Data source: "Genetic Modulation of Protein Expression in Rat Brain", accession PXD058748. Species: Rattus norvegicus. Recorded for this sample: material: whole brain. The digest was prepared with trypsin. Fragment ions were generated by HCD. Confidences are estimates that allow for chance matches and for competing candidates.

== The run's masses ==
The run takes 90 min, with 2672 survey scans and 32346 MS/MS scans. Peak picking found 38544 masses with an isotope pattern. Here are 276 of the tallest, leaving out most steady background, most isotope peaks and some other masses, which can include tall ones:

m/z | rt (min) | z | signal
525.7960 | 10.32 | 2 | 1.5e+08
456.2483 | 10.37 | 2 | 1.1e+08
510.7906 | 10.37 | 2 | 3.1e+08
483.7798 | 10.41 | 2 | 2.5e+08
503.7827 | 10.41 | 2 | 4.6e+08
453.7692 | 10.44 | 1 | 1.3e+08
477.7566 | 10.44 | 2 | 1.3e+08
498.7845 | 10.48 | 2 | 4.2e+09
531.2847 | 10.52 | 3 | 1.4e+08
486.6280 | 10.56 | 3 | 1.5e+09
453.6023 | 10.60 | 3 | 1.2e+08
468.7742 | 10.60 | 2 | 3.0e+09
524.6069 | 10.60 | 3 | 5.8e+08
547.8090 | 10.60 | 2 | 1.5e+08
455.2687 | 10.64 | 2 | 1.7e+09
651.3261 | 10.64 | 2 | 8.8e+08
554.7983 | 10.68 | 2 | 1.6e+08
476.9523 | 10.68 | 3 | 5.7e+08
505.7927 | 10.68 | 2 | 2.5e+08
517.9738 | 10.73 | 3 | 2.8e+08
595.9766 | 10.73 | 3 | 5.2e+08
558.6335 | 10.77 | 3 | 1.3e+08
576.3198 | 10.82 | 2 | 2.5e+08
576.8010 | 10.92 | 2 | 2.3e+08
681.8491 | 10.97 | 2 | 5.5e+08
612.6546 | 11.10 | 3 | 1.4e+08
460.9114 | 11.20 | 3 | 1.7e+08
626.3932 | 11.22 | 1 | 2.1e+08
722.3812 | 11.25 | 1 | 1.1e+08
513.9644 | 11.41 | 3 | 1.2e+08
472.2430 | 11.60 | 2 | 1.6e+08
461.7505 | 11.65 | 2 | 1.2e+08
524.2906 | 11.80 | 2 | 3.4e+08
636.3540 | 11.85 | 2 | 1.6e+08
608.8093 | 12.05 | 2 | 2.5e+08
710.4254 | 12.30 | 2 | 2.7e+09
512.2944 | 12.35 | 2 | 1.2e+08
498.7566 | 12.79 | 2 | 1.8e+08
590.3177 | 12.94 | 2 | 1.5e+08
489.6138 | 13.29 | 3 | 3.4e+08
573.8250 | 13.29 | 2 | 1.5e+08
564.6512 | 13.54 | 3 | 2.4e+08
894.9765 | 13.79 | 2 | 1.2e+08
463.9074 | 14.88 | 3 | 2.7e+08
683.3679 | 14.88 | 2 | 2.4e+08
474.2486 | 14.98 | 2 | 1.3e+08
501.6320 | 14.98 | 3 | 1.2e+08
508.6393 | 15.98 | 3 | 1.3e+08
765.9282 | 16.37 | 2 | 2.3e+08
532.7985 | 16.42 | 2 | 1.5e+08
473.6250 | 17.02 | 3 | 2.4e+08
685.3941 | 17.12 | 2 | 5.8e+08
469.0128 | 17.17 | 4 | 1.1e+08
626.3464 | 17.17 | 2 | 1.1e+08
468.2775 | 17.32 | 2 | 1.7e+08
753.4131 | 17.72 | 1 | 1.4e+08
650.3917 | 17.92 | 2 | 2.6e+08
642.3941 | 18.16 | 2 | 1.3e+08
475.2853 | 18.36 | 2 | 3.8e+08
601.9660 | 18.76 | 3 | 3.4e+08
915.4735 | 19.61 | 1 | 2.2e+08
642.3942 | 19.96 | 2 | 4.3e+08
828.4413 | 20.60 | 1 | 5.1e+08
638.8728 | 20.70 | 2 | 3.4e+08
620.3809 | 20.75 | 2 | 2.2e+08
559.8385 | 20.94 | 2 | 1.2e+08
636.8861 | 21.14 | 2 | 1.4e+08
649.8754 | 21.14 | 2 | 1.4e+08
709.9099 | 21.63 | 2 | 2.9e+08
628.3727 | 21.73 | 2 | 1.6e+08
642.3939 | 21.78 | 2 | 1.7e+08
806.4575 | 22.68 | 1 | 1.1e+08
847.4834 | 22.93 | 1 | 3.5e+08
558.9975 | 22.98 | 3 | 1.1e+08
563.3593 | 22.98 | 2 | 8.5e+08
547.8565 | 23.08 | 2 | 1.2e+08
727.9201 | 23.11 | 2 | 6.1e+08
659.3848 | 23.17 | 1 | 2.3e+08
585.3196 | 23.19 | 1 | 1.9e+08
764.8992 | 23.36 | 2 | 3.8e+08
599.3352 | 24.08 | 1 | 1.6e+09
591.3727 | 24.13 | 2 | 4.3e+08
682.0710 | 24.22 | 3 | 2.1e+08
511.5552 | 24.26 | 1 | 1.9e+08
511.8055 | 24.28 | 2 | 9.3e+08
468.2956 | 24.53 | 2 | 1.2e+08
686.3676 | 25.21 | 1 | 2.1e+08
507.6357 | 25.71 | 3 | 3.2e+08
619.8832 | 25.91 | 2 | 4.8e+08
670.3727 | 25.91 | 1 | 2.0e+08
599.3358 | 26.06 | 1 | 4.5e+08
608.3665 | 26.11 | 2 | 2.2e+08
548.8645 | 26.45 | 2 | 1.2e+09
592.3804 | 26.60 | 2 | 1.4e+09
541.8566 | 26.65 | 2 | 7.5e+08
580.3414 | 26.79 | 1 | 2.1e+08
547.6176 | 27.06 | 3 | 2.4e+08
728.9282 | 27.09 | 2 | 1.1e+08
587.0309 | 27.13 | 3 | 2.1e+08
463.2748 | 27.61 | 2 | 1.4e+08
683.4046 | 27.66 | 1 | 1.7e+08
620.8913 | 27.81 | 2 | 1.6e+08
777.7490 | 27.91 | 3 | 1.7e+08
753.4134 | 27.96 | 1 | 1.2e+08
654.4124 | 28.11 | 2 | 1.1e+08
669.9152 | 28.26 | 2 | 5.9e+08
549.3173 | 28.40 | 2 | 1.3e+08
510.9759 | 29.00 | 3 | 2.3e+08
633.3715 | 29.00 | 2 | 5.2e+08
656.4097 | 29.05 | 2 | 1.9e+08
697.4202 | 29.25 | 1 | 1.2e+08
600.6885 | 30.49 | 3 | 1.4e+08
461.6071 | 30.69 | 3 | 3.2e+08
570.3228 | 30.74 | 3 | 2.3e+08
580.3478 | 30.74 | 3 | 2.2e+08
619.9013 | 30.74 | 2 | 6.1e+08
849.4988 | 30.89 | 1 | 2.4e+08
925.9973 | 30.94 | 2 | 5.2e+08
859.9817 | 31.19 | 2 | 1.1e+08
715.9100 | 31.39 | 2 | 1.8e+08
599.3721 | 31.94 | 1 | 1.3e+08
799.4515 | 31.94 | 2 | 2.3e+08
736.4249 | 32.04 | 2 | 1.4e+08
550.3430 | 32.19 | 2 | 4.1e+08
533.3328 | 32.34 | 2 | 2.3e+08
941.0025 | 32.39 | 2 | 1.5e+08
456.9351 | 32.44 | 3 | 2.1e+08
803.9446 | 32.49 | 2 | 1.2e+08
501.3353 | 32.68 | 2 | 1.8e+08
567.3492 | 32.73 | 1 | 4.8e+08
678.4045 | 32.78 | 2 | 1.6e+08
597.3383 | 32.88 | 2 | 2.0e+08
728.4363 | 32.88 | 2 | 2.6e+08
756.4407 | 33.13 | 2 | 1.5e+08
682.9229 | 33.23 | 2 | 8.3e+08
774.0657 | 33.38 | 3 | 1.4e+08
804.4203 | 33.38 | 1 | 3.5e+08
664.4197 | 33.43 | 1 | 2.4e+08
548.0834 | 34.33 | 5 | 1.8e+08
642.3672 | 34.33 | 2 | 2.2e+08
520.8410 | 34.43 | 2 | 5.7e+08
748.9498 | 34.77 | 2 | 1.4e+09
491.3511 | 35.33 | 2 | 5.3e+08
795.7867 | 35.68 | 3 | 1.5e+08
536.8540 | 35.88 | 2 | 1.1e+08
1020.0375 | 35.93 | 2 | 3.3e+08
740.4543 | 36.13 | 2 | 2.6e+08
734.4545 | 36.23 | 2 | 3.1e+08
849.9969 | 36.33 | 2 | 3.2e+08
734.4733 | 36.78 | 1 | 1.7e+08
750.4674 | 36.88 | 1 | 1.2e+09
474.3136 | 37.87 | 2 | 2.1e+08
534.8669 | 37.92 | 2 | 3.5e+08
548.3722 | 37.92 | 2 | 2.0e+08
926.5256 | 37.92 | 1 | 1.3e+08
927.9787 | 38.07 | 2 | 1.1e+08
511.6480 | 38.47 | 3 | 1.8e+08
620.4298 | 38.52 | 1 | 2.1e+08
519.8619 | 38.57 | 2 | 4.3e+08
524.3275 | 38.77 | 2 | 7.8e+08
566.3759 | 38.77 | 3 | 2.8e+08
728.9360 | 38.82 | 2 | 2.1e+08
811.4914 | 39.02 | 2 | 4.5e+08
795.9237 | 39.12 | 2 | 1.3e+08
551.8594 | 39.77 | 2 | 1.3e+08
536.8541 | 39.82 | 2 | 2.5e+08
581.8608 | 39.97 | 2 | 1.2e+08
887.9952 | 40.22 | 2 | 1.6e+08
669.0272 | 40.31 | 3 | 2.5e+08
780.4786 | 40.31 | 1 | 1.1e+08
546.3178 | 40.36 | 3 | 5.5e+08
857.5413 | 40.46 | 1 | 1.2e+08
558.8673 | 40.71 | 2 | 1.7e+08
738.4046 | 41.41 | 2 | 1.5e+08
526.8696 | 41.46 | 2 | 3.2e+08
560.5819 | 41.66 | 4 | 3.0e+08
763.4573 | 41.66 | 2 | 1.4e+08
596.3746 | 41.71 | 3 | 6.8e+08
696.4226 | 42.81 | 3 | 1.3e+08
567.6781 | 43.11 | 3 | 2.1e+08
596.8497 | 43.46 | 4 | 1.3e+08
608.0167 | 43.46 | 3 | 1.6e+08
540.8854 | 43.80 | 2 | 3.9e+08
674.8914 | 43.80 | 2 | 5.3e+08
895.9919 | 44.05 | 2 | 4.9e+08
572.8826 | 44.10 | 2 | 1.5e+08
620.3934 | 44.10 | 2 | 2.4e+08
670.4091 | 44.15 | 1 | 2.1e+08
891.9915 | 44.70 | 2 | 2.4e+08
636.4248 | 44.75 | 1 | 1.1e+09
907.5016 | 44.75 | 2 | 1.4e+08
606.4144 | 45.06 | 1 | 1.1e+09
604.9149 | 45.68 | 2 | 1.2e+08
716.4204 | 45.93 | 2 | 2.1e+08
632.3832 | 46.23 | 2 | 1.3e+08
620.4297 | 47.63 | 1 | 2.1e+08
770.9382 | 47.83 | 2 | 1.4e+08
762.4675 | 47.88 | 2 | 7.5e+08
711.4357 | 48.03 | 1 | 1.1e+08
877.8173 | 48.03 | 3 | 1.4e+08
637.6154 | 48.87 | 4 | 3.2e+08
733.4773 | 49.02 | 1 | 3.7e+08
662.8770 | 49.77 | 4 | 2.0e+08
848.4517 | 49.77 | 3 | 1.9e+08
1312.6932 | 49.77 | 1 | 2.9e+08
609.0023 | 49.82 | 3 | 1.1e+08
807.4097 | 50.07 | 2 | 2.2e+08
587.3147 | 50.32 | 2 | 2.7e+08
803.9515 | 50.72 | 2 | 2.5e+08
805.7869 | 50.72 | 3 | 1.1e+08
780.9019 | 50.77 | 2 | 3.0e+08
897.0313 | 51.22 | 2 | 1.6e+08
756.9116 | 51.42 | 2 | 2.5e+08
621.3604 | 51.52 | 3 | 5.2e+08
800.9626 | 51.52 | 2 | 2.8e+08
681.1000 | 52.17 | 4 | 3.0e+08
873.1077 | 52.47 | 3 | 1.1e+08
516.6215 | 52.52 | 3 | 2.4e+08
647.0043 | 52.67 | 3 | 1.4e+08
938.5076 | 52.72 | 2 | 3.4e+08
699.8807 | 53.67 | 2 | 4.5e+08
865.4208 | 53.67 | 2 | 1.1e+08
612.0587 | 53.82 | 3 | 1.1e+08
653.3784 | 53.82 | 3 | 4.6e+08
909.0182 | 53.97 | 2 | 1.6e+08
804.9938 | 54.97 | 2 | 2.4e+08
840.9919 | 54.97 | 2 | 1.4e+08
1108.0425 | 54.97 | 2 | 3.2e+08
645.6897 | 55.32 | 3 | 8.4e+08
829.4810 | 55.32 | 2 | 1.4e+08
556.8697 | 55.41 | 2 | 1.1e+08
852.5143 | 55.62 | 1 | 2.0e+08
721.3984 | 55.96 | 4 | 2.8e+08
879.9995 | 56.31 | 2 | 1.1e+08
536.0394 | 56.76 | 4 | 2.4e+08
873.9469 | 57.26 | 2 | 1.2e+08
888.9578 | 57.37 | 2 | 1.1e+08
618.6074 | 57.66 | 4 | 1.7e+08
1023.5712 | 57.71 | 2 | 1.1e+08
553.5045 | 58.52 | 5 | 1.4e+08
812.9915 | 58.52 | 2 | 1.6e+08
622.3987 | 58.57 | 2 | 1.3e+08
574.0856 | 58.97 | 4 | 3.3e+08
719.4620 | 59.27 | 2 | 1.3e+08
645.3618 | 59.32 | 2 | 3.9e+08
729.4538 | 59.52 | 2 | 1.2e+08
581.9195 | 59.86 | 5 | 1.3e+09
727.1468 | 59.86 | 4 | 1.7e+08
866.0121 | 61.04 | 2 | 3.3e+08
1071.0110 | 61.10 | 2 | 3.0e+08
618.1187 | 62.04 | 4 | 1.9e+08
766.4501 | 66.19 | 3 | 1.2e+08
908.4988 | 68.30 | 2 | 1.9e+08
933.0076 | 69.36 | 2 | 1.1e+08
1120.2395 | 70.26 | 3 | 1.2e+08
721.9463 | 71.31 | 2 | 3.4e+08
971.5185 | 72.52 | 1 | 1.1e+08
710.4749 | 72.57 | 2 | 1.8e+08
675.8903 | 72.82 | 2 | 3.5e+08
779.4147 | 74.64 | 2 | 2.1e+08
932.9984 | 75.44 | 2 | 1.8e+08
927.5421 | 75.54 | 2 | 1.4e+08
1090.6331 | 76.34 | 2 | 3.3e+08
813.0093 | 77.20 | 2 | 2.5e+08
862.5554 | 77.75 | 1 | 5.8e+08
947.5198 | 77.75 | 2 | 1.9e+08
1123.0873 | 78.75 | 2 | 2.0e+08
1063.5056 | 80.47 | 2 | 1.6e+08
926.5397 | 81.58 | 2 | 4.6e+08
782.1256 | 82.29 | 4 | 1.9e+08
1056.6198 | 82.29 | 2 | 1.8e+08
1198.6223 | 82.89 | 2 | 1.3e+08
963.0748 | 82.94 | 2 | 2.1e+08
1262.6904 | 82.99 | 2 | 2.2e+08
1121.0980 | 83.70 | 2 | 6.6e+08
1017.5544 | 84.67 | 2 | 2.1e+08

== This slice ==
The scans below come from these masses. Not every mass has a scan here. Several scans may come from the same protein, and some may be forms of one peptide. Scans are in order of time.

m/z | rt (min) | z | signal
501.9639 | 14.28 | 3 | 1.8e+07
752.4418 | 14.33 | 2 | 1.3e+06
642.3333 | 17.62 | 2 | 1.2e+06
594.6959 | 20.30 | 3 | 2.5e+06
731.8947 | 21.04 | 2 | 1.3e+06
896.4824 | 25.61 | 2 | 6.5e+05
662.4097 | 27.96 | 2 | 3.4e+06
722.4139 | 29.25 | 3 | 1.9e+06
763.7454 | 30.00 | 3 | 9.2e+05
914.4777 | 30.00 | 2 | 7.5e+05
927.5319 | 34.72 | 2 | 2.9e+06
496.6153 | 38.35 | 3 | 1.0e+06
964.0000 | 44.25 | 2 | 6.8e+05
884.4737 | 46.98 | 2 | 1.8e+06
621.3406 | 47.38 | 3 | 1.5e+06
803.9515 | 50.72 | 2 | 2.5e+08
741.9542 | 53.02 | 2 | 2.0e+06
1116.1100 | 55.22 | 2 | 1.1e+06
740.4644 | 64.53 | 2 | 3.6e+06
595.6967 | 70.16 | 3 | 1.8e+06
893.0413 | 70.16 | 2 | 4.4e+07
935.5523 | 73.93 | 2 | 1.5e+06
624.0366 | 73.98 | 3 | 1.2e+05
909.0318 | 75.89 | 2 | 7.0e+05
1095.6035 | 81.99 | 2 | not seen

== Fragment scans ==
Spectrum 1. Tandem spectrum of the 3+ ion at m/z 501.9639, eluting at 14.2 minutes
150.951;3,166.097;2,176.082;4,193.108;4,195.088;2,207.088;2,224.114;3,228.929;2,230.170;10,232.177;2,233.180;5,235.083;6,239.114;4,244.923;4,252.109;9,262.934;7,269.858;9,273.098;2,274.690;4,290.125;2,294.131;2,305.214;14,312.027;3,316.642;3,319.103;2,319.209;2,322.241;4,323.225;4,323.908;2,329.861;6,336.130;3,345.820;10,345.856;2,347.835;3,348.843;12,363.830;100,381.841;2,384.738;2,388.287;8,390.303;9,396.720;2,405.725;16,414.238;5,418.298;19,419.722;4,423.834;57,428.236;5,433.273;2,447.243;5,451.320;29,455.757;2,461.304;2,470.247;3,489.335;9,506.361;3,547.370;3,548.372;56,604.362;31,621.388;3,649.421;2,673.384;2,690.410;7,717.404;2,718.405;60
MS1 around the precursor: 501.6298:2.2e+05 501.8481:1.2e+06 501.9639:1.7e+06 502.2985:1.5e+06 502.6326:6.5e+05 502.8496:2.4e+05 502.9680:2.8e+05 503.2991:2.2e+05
Best hit: (+304.21)-IADNHTPK(+304.21)
Chance of being right: 99%
Ions assigned: 718.405 -> b_4, 548.372 -> y_2, 604.362 -> b_3, 451.320 -> y_1, 418.298 -> b_1, 305.214 -> cleaved tag, 390.303 -> a_1, 489.335 -> b_2, 690.410 -> a_4, 428.236 -> b_5++, 274.690 -> y_2++, 419.722 -> b_5-NH3++, 470.247 -> b_6-NH3++, 649.421 -> y_3, 384.738 -> y_4-H2O++

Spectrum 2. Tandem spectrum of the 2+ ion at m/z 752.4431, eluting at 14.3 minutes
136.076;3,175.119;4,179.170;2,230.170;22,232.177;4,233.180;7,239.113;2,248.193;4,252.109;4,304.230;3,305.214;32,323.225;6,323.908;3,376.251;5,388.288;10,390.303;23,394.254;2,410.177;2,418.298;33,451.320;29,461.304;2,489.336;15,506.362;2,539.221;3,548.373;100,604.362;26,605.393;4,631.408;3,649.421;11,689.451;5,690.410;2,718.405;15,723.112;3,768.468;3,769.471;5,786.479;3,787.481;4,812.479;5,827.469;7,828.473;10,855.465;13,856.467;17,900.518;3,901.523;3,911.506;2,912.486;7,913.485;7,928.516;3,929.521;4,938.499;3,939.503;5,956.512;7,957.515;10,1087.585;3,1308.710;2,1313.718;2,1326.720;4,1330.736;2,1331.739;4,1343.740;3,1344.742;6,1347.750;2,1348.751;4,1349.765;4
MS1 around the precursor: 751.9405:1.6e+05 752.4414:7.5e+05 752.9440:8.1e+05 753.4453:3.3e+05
Same neutral mass as scan 1, at another charge and at about the same time. The peaks in common include scan 1's b_1, b_2, b_3, b_4, y_1, y_2 and y_3.
Best hit: (+304.21)-IADNHTPK(+304.21)
Chance of being right: 99%
Ions assigned: 548.373 -> y_2, 418.298 -> b_1, 305.214 -> cleaved tag, 451.320 -> y_1, 604.362 -> b_3, 390.303 -> a_1, 489.336 -> b_2, 718.405 -> b_4, 855.465 -> b_5, 649.421 -> y_3, 956.512 -> b_6, 827.469 -> a_5, 252.109 -> int NH, 938.499 -> b_6-H2O, 928.516 -> a_6, 768.468 -> y_4-H2O, 786.479 -> y_4, 901.523 -> y_5 isotope, 631.408 -> y_3-H2O, 900.518 -> y_5, 239.113 -> int HT, 690.410 -> a_4

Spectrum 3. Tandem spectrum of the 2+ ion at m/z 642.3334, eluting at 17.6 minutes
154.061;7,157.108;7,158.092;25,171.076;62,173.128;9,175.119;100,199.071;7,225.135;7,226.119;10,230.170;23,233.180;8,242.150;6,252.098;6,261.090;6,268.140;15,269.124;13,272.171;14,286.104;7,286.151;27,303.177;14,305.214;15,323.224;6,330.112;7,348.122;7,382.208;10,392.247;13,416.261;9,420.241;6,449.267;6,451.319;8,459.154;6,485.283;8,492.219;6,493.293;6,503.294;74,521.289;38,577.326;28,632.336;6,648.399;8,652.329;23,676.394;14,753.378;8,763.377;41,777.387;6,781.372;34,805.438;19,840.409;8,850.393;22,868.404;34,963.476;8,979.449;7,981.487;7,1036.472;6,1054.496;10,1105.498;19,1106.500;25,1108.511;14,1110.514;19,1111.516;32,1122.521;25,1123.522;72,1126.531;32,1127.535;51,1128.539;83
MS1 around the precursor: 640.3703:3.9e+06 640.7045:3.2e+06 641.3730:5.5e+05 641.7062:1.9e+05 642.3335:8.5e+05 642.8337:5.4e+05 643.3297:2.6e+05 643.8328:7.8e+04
Best hit: (+304.21)-SEMESLQR
Chance of being right: 99%
Ions assigned: 175.119 -> y_1, 503.294 -> y_4, 763.377 -> y_6, 521.289 -> b_2, 781.372 -> b_4, 868.404 -> b_5, 286.151 -> y_2-NH3, 158.092 -> y_1-NH3, 652.329 -> b_3, 850.393 -> b_5-H2O, 305.214 -> cleaved tag, 303.177 -> y_2, 392.247 -> b_1, 416.261 -> y_3, 753.378 -> a_4, 963.476 -> b_6-H2O, 485.283 -> y_4-H2O, 840.409 -> a_5, 157.108 -> y_1-H2O, 348.122 -> int MES, 330.112 -> int MES-H2O, 981.487 -> b_6, 493.293 -> a_2, 632.336 -> y_5

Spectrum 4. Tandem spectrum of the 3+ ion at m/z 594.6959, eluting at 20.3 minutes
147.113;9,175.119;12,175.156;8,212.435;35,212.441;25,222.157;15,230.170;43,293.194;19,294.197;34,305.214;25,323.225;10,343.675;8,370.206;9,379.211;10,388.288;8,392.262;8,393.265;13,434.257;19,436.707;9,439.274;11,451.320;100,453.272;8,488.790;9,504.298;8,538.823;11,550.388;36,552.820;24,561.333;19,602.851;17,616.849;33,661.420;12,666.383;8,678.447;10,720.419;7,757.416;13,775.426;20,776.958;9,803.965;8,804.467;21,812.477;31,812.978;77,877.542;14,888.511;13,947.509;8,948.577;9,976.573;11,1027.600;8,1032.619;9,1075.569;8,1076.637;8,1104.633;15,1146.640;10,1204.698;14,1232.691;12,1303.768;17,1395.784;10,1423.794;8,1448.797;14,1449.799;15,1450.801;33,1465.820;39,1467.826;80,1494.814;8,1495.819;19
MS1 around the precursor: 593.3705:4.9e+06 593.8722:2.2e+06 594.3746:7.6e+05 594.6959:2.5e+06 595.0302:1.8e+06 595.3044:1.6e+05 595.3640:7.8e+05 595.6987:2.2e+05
Best hit: (+304.21)-ERTTIAQQVK(+304.21)
Chance of being right: 99%
Ions assigned: 451.320 -> y_1, 550.388 -> y_2, 616.849 -> b_8++, 305.214 -> cleaved tag, 552.820 -> b_7++, 775.426 -> b_4-NH3, 434.257 -> b_1, 1104.633 -> b_7, 877.542 -> y_5, 1204.698 -> a_8, 888.511 -> b_5-NH3, 1232.691 -> b_8, 661.420 -> y_3-NH3, 439.274 -> y_5++, 976.573 -> b_6, 678.447 -> y_3, 488.790 -> b_6++, 948.577 -> a_6, 666.383 -> b_9++, 1076.637 -> a_7, 453.272 -> b_5++

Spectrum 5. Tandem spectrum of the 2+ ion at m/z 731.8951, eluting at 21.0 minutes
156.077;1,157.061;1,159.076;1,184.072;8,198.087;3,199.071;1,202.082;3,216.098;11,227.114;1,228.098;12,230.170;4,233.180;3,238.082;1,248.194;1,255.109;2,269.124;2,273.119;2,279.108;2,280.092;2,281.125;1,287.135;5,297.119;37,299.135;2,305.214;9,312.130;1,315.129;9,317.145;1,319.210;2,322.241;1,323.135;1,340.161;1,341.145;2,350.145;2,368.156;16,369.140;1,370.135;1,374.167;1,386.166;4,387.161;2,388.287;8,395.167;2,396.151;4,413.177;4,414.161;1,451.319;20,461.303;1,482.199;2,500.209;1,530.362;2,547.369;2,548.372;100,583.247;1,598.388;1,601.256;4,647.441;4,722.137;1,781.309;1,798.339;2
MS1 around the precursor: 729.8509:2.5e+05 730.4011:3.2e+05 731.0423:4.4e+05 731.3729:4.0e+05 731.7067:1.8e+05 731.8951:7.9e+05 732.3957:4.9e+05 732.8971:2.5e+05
Best hit: (+42.01)-ANSANTNTVPK(+304.21)
Chance of being right: 99%
Ions assigned: 548.372 -> y_2, 297.119 -> b_3-H2O, 451.319 -> y_1, 368.156 -> b_4-H2O, 228.098 -> b_2, 216.098 -> int NT, 315.129 -> b_3, 305.214 -> cleaved tag, 184.072 -> int NS-H2O, 287.135 -> a_3, 647.441 -> y_3, 386.166 -> b_4, 601.256 -> b_6, 198.087 -> int NT-H2O, 202.082 -> int NS, 255.109 -> int NSA-H2O, 299.135 -> int TNT-H2O, 530.362 -> y_2-H2O, 273.119 -> int NSA, 798.339 -> b_8-H2O, 387.161 -> int NSAN, 482.199 -> b_5-H2O, 374.167 -> int SANT, 159.076 -> int SA, 583.247 -> b_6-H2O, 369.140 -> b_4-NH3, 317.145 -> int TNT, 500.209 -> b_5

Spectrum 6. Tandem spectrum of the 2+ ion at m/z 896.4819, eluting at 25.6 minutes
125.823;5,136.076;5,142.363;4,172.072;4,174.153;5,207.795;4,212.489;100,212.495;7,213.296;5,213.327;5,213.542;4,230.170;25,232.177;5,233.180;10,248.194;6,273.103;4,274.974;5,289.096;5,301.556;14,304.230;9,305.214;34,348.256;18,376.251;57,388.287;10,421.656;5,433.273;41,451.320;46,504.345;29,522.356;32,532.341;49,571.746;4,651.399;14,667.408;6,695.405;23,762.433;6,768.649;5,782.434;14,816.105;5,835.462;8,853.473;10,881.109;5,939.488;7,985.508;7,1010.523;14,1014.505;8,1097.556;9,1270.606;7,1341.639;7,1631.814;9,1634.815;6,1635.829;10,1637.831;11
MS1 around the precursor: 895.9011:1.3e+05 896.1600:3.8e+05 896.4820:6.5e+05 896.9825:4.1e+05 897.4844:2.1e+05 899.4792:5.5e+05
Best hit: (+304.21)-AGVYSAC(+57.02)QEAK(+304.21)
Chance of being right: 99%
Ions assigned: 376.251 -> b_1, 532.341 -> b_3, 451.320 -> y_1, 433.273 -> b_2, 305.214 -> cleaved tag, 522.356 -> y_2, 504.345 -> a_3, 695.405 -> b_4, 348.256 -> a_1, 651.399 -> y_3, 1010.523 -> y_6, 782.434 -> b_5, 853.473 -> b_6, 1097.556 -> y_7, 835.462 -> b_6-H2O, 1270.606 -> b_9, 939.488 -> y_5, 1341.639 -> b_10, 762.433 -> y_4-NH3, 667.408 -> a_4, 289.096 -> int C(+57.02)Q, 136.076 -> imm(Y)

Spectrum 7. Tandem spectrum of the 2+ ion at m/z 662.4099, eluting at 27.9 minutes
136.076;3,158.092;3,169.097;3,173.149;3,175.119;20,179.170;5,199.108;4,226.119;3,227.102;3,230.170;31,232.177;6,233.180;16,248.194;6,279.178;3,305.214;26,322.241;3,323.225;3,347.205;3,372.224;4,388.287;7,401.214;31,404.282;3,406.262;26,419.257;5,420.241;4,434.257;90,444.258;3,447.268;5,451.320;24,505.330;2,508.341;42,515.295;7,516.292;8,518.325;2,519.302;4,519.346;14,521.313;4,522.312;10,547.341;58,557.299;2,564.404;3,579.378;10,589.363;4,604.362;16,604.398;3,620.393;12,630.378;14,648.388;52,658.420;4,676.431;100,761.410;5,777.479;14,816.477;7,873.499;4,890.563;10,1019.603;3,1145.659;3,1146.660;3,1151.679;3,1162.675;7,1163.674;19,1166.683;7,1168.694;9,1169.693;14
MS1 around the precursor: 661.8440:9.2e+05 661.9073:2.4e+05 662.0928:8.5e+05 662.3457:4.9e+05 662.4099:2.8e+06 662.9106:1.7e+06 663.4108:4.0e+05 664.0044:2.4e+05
Best hit: (+304.21)-ELTPAGK(+304.21)
Chance of being right: 98%
Ions assigned: 676.431 -> y_4, 434.257 -> b_1, 547.341 -> b_2, 648.388 -> b_3, 508.341 -> y_2, 305.214 -> cleaved tag, 406.262 -> a_1, 451.320 -> y_1, 777.479 -> y_5, 630.378 -> b_3-H2O, 519.346 -> a_2, 620.393 -> a_3, 890.563 -> y_6, 579.378 -> y_3, 816.477 -> b_5, 199.108 -> int TP, 658.420 -> y_4-H2O, 873.499 -> b_6, 169.097 -> int PA, 226.119 -> int PAG

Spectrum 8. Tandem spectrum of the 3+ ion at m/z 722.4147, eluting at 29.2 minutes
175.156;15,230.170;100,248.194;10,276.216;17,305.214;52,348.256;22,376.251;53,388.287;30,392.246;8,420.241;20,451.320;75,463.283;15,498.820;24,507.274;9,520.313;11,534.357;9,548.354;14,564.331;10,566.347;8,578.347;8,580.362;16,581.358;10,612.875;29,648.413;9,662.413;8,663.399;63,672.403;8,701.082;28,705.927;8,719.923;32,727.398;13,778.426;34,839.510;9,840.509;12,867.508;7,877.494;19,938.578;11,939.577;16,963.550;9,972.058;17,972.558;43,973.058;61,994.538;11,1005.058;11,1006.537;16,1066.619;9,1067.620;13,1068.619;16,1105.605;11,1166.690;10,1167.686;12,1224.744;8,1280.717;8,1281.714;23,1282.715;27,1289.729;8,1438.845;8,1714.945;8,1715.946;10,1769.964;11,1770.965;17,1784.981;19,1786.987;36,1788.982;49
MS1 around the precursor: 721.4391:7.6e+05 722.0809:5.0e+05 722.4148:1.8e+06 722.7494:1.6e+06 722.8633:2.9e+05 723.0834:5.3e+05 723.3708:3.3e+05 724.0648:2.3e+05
Best hit: (+304.21)-ASTK(+304.21)VEVDM(+15.99)EK(+304.21)
Chance of being right: 99%
Ions assigned: 451.320 -> y_1, 663.399 -> y_3-CH4SO, 376.251 -> b_1, 305.214 -> cleaved tag, 778.426 -> y_4-CH4SO, 719.923 -> b_8++, 612.875 -> b_6++, 701.082 -> precursor-CH4SO+++, 498.820 -> b_4++, 348.256 -> a_1, 877.494 -> y_5-CH4SO, 580.362 -> y_2, 1006.537 -> y_6-CH4SO, 463.283 -> b_2, 548.354 -> b_5++, 727.398 -> y_3, 1105.605 -> y_7-CH4SO, 564.331 -> b_3, 1438.845 -> b_8, 1224.744 -> b_6, 662.413 -> b_7++

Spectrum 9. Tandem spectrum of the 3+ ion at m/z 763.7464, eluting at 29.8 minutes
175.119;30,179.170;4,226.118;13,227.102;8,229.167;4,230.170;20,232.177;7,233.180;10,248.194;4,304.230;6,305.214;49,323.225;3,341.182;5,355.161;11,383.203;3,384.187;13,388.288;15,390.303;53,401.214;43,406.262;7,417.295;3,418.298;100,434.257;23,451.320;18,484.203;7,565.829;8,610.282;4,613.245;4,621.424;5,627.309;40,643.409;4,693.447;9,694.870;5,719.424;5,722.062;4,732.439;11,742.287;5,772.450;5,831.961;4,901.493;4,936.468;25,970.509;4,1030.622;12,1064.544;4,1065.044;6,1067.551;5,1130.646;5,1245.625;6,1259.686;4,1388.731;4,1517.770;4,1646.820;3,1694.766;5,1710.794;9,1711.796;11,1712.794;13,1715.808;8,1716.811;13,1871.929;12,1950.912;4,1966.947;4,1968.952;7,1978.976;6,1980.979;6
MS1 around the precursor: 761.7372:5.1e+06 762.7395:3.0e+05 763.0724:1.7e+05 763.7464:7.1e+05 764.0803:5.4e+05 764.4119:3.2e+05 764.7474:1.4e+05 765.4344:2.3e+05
Best hit: (+304.21)-LPQEEEEAK(+304.21)PEPER
Chance of being right: 99%
Ions assigned: 418.298 -> b_1, 390.303 -> a_1, 305.214 -> cleaved tag, 401.214 -> y_3, 627.309 -> y_5, 175.119 -> y_1, 936.468 -> y_13++, 226.118 -> int PQ, 384.187 -> y_3-NH3, 1871.929 -> y_13, 355.161 -> int PQE, 565.829 -> y_7++, 227.102 -> int PE, 484.203 -> int PQEE, 772.450 -> b_4, 1130.646 -> y_7, 742.287 -> int PQEEEE, 694.870 -> y_9++, 831.961 -> b_9++, 1259.686 -> y_8, 610.282 -> y_5-NH3, 901.493 -> b_5, 613.245 -> int PQEEE, 1517.770 -> y_10, 643.409 -> b_3, 1388.731 -> y_9, 1646.820 -> y_11, 383.203 -> y_3-H2O

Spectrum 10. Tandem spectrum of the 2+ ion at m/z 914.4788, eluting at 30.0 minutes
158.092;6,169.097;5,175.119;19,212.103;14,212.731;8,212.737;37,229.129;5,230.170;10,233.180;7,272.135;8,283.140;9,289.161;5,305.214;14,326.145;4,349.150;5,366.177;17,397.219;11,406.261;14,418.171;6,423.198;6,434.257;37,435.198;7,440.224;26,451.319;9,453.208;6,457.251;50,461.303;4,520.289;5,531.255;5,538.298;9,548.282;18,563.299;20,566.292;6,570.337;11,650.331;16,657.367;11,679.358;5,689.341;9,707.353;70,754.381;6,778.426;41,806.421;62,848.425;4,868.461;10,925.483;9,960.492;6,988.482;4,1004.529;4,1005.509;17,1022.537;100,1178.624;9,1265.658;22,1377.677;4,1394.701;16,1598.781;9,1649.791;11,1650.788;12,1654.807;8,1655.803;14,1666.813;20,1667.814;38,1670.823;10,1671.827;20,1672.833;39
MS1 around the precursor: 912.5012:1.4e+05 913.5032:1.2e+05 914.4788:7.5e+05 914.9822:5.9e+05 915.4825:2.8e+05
Best hit: (+304.21)-EESGVPGPNSLPANR
Chance of being right: 99%
Ions assigned: 1022.537 -> y_10, 707.353 -> b_4, 806.421 -> b_5, 457.251 -> y_4, 778.426 -> a_5, 434.257 -> b_1, 440.224 -> y_4-NH3, 1265.658 -> y_13, 563.299 -> b_2, 175.119 -> y_1, 366.177 -> int PGPN, 1005.509 -> y_10-NH3, 650.331 -> b_3, 1394.701 -> y_14, 305.214 -> cleaved tag, 406.261 -> a_1, 212.103 -> int PN, 657.367 -> y_6, 570.337 -> y_5, 868.461 -> y_8, 1178.624 -> y_12, 689.341 -> b_4-H2O, 283.140 -> int PAN, 925.483 -> y_9, 272.135 -> y_2-NH3, 566.292 -> int PGPNSL, 453.208 -> int PGPNS, 158.092 -> y_1-NH3, 960.492 -> b_7, 754.381 -> y_7-NH3, 169.097 -> int PA, 289.161 -> y_2, 679.358 -> a_4, 1004.529 -> y_10-H2O, 1377.677 -> y_14-NH3

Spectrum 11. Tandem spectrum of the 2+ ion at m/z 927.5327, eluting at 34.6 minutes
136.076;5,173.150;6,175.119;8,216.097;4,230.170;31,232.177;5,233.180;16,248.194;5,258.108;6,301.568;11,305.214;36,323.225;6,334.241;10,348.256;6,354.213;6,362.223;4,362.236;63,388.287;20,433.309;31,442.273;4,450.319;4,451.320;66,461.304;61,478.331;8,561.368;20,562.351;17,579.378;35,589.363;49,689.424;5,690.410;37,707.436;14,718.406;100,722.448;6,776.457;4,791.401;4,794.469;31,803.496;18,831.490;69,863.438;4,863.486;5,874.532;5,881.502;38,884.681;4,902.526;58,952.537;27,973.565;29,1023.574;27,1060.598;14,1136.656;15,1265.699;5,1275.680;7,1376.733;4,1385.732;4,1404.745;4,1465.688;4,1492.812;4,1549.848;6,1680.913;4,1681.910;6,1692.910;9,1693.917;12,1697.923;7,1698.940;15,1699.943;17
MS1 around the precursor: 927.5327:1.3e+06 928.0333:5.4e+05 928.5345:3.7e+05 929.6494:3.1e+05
Best hit: (+304.21)-GVQELAASSQQK(+304.21)
Chance of being right: 99%
Ions assigned: 718.406 -> b_4, 831.490 -> b_5, 451.320 -> y_1, 362.236 -> b_1, 461.304 -> b_2, 902.526 -> b_6, 589.363 -> b_3, 881.502 -> y_5, 690.410 -> y_3-NH3, 305.214 -> cleaved tag, 579.378 -> y_2, 433.309 -> a_2, 794.469 -> y_4, 973.565 -> b_7, 1023.574 -> y_7, 952.537 -> y_6, 561.368 -> a_3, 803.496 -> a_5, 562.351 -> y_2-NH3, 1136.656 -> y_8, 707.436 -> y_3, 1060.598 -> b_8, 334.241 -> a_1, 1275.680 -> b_10, 258.108 -> int QE, 863.486 -> y_5-H2O, 874.532 -> a_6, 689.424 -> y_3-H2O, 1265.699 -> y_9, 776.457 -> y_4-H2O, 216.097 -> int SQ, 1376.733 -> y_10-NH3, 1385.732 -> b_11-H2O

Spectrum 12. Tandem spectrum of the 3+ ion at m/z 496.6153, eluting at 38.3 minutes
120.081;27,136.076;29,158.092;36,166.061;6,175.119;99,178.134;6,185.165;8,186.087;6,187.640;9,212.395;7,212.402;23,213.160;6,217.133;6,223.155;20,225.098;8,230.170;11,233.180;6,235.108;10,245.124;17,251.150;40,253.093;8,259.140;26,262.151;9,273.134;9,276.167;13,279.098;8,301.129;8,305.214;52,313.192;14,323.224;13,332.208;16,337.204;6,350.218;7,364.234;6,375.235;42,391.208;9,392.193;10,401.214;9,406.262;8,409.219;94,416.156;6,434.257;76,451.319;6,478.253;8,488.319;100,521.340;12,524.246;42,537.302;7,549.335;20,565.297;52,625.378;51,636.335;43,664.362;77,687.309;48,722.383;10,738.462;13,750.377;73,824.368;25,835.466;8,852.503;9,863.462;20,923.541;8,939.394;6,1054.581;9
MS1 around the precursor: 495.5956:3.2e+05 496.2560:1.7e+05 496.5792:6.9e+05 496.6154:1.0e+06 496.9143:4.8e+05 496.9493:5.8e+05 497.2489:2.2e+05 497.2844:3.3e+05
Best hit: (+304.21)-EMANLHLVTR
Chance of being right: 99%
Ions assigned: 488.319 -> y_4, 175.119 -> y_1, 434.257 -> b_1, 750.377 -> b_4, 305.214 -> cleaved tag, 565.297 -> b_2, 625.378 -> y_5, 636.335 -> b_3, 375.235 -> y_3, 251.150 -> int LH, 158.092 -> y_1-NH3, 259.140 -> y_2-NH3, 863.462 -> b_5, 223.155 -> int LH-CO, 313.192 -> y_5++, 276.167 -> y_2, 738.462 -> y_6, 722.383 -> a_4, 1054.581 -> y_9, 852.503 -> y_7, 923.541 -> y_8, 406.262 -> a_1, 835.466 -> a_5, 185.165 -> int LV-CO, 350.218 -> int HLV, 537.302 -> a_2, 213.160 -> int LV, 186.087 -> int AN, 364.234 -> int LHL

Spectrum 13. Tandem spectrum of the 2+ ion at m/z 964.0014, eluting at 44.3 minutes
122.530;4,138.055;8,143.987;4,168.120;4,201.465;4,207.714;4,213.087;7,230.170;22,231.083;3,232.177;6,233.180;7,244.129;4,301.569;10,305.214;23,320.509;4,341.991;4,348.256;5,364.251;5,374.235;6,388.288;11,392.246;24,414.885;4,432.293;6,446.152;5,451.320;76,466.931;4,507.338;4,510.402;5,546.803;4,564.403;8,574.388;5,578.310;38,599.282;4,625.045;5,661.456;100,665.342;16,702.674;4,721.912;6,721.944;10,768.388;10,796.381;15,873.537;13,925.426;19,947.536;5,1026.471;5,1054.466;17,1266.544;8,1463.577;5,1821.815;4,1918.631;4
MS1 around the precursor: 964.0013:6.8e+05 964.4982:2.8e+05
Best hit: (+304.21)-SADSMEEPDPLK(+304.21)
Chance of being right: 99%
Ions assigned: 661.456 -> y_3, 451.320 -> y_1, 578.310 -> b_3, 392.246 -> b_1, 305.214 -> cleaved tag, 925.426 -> b_6, 1054.466 -> b_7, 665.342 -> b_4, 796.381 -> b_5, 873.537 -> y_5, 768.388 -> y_11++, 564.403 -> y_2, 1266.544 -> b_9, 213.087 -> int PD, 1026.471 -> a_7, 364.251 -> a_1

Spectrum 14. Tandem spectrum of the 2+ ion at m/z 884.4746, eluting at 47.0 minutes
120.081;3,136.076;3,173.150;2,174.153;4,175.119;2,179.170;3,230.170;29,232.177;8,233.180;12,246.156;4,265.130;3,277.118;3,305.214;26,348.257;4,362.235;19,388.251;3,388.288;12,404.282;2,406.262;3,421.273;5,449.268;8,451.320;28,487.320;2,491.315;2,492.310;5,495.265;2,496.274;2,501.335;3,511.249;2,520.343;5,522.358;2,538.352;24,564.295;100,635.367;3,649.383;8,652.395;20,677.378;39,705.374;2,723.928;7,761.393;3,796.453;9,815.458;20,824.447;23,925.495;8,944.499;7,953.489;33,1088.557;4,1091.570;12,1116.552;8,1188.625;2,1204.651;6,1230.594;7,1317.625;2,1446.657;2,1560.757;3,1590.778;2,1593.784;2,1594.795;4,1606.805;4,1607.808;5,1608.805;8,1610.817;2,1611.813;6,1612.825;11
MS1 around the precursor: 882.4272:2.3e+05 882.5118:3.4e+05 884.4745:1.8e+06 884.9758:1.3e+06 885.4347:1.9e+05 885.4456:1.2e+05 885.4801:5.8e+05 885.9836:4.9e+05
Best hit: (+304.21)-GSDIFEYNSK(+304.21)
Chance of being right: 99%
Ions assigned: 564.295 -> b_3, 677.378 -> b_4, 953.489 -> b_6, 451.320 -> y_1, 305.214 -> cleaved tag, 538.352 -> y_2, 824.447 -> b_5, 815.458 -> y_4, 652.395 -> y_3, 362.235 -> b_1, 1091.570 -> y_6, 796.453 -> a_5, 1116.552 -> b_7, 649.383 -> a_4, 449.268 -> b_2, 925.495 -> a_6, 1230.594 -> b_8, 944.499 -> y_5, 1204.651 -> y_7, 421.273 -> a_2, 520.343 -> y_2-H2O, 1088.557 -> a_7, 277.118 -> int FE, 136.076 -> imm(Y), 120.081 -> imm(F), 635.367 -> y_3-NH3, 1317.625 -> b_9

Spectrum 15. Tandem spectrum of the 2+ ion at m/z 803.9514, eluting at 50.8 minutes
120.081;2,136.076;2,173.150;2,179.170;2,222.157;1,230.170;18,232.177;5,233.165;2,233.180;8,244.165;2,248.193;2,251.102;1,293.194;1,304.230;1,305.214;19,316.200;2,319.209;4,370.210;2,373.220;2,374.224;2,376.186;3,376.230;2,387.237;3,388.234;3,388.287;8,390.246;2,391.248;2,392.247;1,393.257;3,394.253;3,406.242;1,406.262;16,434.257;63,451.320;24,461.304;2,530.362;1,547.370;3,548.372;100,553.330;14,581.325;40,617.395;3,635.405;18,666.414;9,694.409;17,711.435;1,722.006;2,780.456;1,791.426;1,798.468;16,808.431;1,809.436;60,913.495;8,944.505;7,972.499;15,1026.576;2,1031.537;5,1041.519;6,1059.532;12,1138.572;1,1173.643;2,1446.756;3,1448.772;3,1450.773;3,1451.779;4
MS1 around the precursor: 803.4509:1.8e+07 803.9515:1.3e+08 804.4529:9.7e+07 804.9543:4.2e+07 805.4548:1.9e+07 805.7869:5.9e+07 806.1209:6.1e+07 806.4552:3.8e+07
Best hit: (+304.21)-EFIDYSPK(+304.21)
Chance of being right: 99%
Ions assigned: 548.372 -> y_2, 434.257 -> b_1, 809.436 -> b_4, 581.325 -> b_2, 451.320 -> y_1, 305.214 -> cleaved tag, 635.405 -> y_3, 694.409 -> b_3, 406.262 -> a_1, 798.468 -> y_4, 972.499 -> b_5, 553.330 -> a_2, 1059.532 -> b_6, 666.414 -> a_3, 913.495 -> y_5, 944.505 -> a_5, 1041.519 -> b_6-H2O, 1031.537 -> a_6, 376.186 -> int FID, 617.395 -> y_3-H2O, 1026.576 -> y_6, 120.081 -> imm(F), 1173.643 -> y_7, 136.076 -> imm(Y), 1138.572 -> b_7-H2O, 780.456 -> y_4-H2O, 530.362 -> y_2-H2O, 251.102 -> int YS, 791.426 -> b_4-H2O

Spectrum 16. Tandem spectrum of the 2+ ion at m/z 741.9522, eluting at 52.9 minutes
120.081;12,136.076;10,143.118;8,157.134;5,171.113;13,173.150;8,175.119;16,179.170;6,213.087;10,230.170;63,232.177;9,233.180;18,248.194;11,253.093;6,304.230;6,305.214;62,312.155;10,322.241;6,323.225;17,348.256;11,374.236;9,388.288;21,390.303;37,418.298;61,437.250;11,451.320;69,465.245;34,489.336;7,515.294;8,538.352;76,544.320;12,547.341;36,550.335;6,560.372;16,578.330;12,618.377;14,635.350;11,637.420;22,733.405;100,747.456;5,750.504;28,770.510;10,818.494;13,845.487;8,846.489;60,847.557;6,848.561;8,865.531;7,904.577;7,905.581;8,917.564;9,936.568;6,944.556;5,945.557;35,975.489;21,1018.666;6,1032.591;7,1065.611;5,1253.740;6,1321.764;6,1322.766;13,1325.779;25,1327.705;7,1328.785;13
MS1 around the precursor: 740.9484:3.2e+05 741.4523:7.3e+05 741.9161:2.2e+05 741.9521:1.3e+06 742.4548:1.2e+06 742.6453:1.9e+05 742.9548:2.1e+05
Best hit: (+304.21)-LEADLVSK(+304.21)
Chance of being right: 99%
Ions assigned: 733.405 -> b_4, 538.352 -> y_2, 451.320 -> y_1, 305.214 -> cleaved tag, 418.298 -> b_1, 846.489 -> b_5, 390.303 -> a_1, 547.341 -> b_2, 945.557 -> b_6, 750.504 -> y_4, 637.420 -> y_3, 618.377 -> b_3, 818.494 -> a_5, 917.564 -> a_6, 1032.591 -> b_7, 865.531 -> y_5, 936.568 -> y_6, 1065.611 -> y_7

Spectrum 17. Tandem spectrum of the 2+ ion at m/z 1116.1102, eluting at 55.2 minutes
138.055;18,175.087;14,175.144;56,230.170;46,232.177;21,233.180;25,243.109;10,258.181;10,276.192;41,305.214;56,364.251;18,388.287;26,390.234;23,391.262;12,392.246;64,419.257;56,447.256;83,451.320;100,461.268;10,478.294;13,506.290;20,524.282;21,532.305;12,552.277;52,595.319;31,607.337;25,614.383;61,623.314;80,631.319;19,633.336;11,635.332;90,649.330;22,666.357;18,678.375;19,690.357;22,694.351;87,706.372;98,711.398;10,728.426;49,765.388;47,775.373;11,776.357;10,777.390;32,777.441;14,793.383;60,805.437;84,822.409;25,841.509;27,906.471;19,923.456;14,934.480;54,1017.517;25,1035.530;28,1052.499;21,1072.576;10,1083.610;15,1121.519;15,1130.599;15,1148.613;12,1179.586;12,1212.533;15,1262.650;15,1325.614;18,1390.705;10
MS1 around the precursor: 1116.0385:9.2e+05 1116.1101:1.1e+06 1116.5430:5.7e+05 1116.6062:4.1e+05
Best hit: (+304.21)-NSEAVETLNQLNYK(+304.21)
Chance of being right: 99%
Ions assigned: 451.320 -> y_1, 706.372 -> b_4, 635.332 -> b_3, 805.437 -> b_5, 614.383 -> y_2, 305.214 -> cleaved tag, 419.257 -> b_1, 934.480 -> b_6, 728.426 -> y_3, 1035.530 -> b_7, 841.509 -> y_4, 607.337 -> a_3, 1017.517 -> b_7-H2O, 506.290 -> b_2, 678.375 -> a_4, 1130.599 -> b_8-H2O, 1262.650 -> b_9, 1083.610 -> y_6, 777.441 -> a_5, 478.294 -> a_2, 391.262 -> a_1, 1148.613 -> b_8, 1390.705 -> b_10, 711.398 -> y_3-NH3

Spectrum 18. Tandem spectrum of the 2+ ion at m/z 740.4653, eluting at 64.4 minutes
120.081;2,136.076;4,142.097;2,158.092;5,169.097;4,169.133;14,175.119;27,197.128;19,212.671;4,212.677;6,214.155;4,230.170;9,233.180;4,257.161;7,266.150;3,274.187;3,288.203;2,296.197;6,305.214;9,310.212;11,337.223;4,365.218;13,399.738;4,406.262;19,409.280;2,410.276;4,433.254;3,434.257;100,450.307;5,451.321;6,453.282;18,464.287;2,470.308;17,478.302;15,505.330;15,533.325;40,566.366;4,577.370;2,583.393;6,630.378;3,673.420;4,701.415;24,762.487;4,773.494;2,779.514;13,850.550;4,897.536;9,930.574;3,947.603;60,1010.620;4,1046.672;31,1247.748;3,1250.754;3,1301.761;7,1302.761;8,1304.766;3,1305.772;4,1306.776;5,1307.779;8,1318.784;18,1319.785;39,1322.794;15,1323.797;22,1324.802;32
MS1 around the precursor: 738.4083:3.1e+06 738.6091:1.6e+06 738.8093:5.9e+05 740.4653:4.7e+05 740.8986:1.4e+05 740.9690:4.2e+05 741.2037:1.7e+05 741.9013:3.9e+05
Best hit: (+304.21)-EVPAPVLPVVR
Chance of being right: 99%
Ions assigned: 434.257 -> b_1, 947.603 -> y_9, 533.325 -> b_2, 1046.672 -> y_10, 175.119 -> y_1, 701.415 -> b_4, 197.128 -> int VP, 406.262 -> a_1, 453.282 -> y_4-NH3, 470.308 -> y_4, 505.330 -> a_2, 478.302 -> int PAPVL, 169.133 -> int VP-CO, 365.218 -> int VPAP, 779.514 -> y_7, 310.212 -> int PVL, 305.214 -> cleaved tag, 897.536 -> b_6, 257.161 -> y_2-NH3, 296.197 -> int PVV, 583.393 -> y_5, 158.092 -> y_1-NH3, 1010.620 -> b_7, 673.420 -> a_4, 566.366 -> y_5-NH3, 169.097 -> int PA, 762.487 -> y_7-NH3, 850.550 -> y_8, 930.574 -> y_9-NH3, 266.150 -> int PAP, 274.187 -> y_2, 630.378 -> b_3, 409.280 -> int VLPV

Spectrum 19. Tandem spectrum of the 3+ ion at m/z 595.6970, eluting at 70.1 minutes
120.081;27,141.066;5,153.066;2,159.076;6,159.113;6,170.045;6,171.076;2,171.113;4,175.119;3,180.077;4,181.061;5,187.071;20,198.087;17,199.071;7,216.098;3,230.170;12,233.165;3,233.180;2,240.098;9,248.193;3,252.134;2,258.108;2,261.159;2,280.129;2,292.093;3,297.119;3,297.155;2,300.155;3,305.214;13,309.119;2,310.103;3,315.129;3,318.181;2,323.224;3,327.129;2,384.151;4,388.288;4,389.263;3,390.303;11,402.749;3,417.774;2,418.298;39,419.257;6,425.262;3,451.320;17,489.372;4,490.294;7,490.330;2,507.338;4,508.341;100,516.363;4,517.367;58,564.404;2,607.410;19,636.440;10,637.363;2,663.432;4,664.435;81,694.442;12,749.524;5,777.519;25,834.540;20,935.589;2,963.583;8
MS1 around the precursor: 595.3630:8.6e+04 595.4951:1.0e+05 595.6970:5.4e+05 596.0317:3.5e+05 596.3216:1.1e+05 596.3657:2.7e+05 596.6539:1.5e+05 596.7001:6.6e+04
Best hit: (+304.21)-LVFLGEQSVGK(+304.21)
Chance of being right: 99%
Ions assigned: 508.341 -> y_2, 664.435 -> b_3, 517.367 -> b_2, 418.298 -> b_1, 120.081 -> imm(F), 777.519 -> b_4, 187.071 -> int GE, 834.540 -> b_5, 607.410 -> y_3, 198.087 -> int QS-H2O, 451.320 -> y_1, 305.214 -> cleaved tag, 694.442 -> y_4, 390.303 -> a_1, 636.440 -> a_3, 240.098 -> int EQ-H2O, 963.583 -> b_6, 159.076 -> int GE-CO, 749.524 -> a_4, 489.372 -> a_2, 171.113 -> int LG, 297.119 -> int GEQ-H2O, 216.098 -> int QS, 300.155 -> int LGE, 315.129 -> int GEQ, 233.165 -> int FL-CO, 402.749 -> y_5-H2O++, 258.108 -> int EQ, 490.330 -> y_2-H2O, 318.181 -> int FLG, 935.589 -> a_6, 261.159 -> int FL

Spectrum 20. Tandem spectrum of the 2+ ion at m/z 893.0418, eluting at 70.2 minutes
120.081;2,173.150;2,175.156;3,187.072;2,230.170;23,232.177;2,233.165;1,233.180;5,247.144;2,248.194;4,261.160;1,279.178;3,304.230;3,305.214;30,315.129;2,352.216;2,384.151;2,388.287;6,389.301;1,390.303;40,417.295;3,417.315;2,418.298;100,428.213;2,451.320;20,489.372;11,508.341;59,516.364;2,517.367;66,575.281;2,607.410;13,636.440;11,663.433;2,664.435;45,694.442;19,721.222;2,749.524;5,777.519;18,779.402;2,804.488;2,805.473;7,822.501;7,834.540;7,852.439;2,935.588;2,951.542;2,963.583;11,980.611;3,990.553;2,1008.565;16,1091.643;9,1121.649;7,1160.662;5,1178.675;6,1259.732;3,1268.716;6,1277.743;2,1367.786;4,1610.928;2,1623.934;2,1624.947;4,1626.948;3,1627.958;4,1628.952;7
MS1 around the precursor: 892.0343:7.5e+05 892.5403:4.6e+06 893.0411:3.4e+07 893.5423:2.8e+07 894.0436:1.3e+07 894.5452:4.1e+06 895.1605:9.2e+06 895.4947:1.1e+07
The same neutral mass as scan 19, in a different charge state and at about the same time. The peaks in common include that scan's b_3, b_4, b_5, b_6, y_1, y_2, y_3 and y_4.
Best hit: (+304.21)-LVFLGEQSVGK(+304.21)
Chance of being right: 99%
Ions assigned: 418.298 -> b_1, 517.367 -> b_2, 508.341 -> y_2, 664.435 -> b_3, 390.303 -> a_1, 305.214 -> cleaved tag, 451.320 -> y_1, 694.442 -> y_4, 777.519 -> b_4, 1008.565 -> y_7, 607.410 -> y_3, 489.372 -> a_2, 636.440 -> a_3, 963.583 -> b_6, 1091.643 -> b_7, 834.540 -> b_5, 805.473 -> y_5-NH3, 822.501 -> y_5, 1121.649 -> y_8, 1268.716 -> y_9, 1178.675 -> b_8, 749.524 -> a_4, 1160.662 -> b_8-H2O, 1367.786 -> y_10, 1259.732 -> b_9-H2O, 951.542 -> y_6, 804.488 -> y_5-H2O, 315.129 -> int GEQ, 120.081 -> imm(F), 990.553 -> y_7-H2O, 935.588 -> a_6, 187.072 -> int GE, 428.213 -> int LGEQ, 1277.743 -> b_9, 247.144 -> int VF, 233.165 -> int FL-CO, 261.160 -> int FL

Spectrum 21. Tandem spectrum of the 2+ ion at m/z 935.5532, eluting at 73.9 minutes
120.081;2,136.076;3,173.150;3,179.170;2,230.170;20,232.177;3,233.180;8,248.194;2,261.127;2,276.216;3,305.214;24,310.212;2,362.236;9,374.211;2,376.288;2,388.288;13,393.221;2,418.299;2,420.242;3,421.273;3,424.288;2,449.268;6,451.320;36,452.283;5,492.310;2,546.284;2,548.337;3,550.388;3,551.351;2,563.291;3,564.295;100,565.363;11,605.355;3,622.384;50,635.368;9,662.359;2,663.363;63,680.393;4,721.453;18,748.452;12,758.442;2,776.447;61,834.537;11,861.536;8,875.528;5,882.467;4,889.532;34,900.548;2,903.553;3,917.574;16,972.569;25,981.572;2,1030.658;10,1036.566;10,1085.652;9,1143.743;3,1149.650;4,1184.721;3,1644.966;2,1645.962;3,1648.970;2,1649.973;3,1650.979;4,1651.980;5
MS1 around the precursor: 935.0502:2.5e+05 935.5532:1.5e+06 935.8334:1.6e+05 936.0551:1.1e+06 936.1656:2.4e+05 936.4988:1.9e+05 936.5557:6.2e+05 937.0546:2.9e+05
Best hit: (+304.21)-GSDVIIM(+15.99)LVGNK(+304.21)
Chance of being right: 99%
Ions assigned: 564.295 -> b_3, 663.363 -> b_4, 776.447 -> b_5, 622.384 -> y_3, 451.320 -> y_1, 889.532 -> b_6, 972.569 -> b_7-CH4SO, 305.214 -> cleaved tag, 721.453 -> y_4, 917.574 -> y_6-CH4SO, 748.452 -> a_5, 565.363 -> y_2, 834.537 -> y_5, 1036.566 -> b_7, 1030.658 -> y_7-CH4SO, 362.236 -> b_1, 1085.652 -> b_8-CH4SO, 635.368 -> a_4, 861.536 -> a_6, 449.268 -> b_2, 1149.650 -> b_8, 1184.721 -> b_9-CH4SO, 421.273 -> a_2, 903.553 -> precursor-CH4SO++, 1143.743 -> y_8-CH4SO, 605.355 -> y_3-NH3, 548.337 -> y_2-NH3, 758.442 -> b_5-H2O, 374.211 -> int IIM(+15.99), 546.284 -> b_3-H2O, 261.127 -> int IM(+15.99), 981.572 -> y_6

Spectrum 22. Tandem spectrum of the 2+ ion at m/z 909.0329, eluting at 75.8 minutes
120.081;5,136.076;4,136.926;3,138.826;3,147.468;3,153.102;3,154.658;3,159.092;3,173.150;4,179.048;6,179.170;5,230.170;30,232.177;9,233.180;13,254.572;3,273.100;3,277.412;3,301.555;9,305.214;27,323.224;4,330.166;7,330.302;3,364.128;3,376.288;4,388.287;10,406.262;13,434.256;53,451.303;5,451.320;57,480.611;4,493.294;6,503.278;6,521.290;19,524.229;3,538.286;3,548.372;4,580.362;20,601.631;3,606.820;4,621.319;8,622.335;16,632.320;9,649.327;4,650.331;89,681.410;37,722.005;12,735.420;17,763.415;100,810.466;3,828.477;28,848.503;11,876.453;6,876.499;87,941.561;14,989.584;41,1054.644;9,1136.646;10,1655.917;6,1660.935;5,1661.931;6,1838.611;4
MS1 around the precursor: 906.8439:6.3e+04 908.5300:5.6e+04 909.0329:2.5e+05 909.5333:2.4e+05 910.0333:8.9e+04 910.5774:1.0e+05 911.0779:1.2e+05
Best hit: (+304.21)-ESELLLFTEK(+304.21)
Chance of being right: 99%
Ions assigned: 763.415 -> b_4, 650.331 -> b_3, 876.499 -> b_5, 451.320 -> y_1, 434.256 -> b_1, 989.584 -> b_6, 681.410 -> y_3, 828.477 -> y_4, 305.214 -> cleaved tag, 580.362 -> y_2, 521.290 -> b_2, 735.420 -> a_4, 622.335 -> a_3, 941.561 -> y_5, 406.262 -> a_1, 848.503 -> a_5, 1136.646 -> b_7, 1054.644 -> y_6, 632.320 -> b_3-H2O, 330.166 -> int SEL, 503.278 -> b_2-H2O, 493.294 -> a_2, 120.081 -> imm(F), 810.466 -> y_4-H2O

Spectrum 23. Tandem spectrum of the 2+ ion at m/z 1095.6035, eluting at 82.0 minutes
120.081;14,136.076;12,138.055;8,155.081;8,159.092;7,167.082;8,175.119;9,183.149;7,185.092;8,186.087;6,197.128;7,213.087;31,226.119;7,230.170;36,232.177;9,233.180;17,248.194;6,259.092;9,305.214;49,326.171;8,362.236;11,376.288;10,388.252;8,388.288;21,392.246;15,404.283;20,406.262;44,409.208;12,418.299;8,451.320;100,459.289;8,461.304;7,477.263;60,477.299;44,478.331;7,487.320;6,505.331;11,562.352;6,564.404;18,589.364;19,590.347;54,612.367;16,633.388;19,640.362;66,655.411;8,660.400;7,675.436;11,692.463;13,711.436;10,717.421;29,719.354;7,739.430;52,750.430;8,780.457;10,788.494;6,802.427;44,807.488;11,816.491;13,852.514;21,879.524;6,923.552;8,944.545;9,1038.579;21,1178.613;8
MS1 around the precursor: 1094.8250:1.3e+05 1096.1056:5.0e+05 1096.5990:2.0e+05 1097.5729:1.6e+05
Best hit: (+304.21)-TAYVLADVMDDQLK(+304.21)
Chance of being right: 99%
Ions assigned: 451.320 -> y_1, 640.362 -> b_3, 739.430 -> b_4, 305.214 -> cleaved tag, 477.299 -> b_2, 406.262 -> b_1, 852.514 -> b_5, 1038.579 -> b_7, 564.404 -> y_2, 612.367 -> a_3, 692.463 -> y_3, 136.076 -> imm(Y), 807.488 -> y_4, 675.436 -> y_3-NH3, 711.436 -> a_4, 923.552 -> b_6, 459.289 -> b_2-H2O

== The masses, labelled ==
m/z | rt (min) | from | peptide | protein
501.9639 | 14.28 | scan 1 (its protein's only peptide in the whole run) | (+304.21)-IADNHTPK(+304.21) | Sumo1 (rests on one peptide)
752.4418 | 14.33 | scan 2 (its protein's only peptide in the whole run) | (+304.21)-IADNHTPK(+304.21) | Sumo1 (rests on one peptide)
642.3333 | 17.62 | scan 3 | (+304.21)-SEMESLQR | Arhgap35
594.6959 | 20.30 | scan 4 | (+304.21)-ERTTIAQQVK(+304.21) | Nsf
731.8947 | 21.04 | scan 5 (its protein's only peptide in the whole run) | (+42.01)-ANSANTNTVPK(+304.21) | Gtf2a1 (rests on one peptide)
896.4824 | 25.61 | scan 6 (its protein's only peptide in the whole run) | (+304.21)-AGVYSAC(+57.02)QEAK(+304.21) | Ubr1 (rests on one peptide)
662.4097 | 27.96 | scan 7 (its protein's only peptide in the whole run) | (+304.21)-ELTPAGK(+304.21) | Afg1l (rests on one peptide)
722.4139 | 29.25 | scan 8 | (+304.21)-ASTK(+304.21)VEVDM(+15.99)EK(+304.21) | Nsf
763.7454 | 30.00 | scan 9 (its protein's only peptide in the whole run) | (+304.21)-LPQEEEEAK(+304.21)PEPER | Prpf40b (rests on one peptide)
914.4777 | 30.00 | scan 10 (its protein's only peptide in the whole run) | (+304.21)-EESGVPGPNSLPANR | Slc29a1 (rests on one peptide)
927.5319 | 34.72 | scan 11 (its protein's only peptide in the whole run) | (+304.21)-GVQELAASSQQK(+304.21) | Calcoco1 (rests on one peptide)
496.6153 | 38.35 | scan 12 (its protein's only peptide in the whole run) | (+304.21)-EMANLHLVTR | Azi2 (rests on one peptide)
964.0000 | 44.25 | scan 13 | (+304.21)-SADSMEEPDPLK(+304.21) | Jcad
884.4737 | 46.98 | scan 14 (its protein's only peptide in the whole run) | (+304.21)-GSDIFEYNSK(+304.21) | Tenm2 (rests on one peptide)
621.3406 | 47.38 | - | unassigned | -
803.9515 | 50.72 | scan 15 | (+304.21)-EFIDYSPK(+304.21) | Ndufb5
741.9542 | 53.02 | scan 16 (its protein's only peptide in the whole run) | (+304.21)-LEADLVSK(+304.21) | Tdrd7 (rests on one peptide)
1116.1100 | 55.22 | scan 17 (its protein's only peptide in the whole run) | (+304.21)-NSEAVETLNQLNYK(+304.21) | Lmtk2 (rests on one peptide)
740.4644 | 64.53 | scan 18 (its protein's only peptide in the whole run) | (+304.21)-EVPAPVLPVVR | Usp39 (rests on one peptide)
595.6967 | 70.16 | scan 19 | (+304.21)-LVFLGEQSVGK(+304.21) | Rab6a
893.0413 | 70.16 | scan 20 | (+304.21)-LVFLGEQSVGK(+304.21) | Rab6a
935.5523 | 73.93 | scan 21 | (+304.21)-GSDVIIM(+15.99)LVGNK(+304.21) | Rab6a
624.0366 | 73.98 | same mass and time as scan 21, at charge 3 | (+304.21)-GSDVIIM(+15.99)LVGNK(+304.21) | Rab6a
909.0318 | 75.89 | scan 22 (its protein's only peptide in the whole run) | (+304.21)-ESELLLFTEK(+304.21) | Ccdc186 (rests on one peptide)
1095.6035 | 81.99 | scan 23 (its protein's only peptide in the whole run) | (+304.21)-TAYVLADVMDDQLK(+304.21) | Virma (rests on one peptide)

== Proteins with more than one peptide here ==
- Scans 4 and 8: 2 peptides of Vesicle-fusing ATPase (Nsf, Q9QUL6). These scans cover residues 459-469 and 690-699 of its 744 residues.
- Scans 19, 20 and 21: 2 peptides of Ras-related protein Rab-6A (Rab6a, Q9WVB1). These scans cover residues 16-26 and 116-127 of its 208 residues.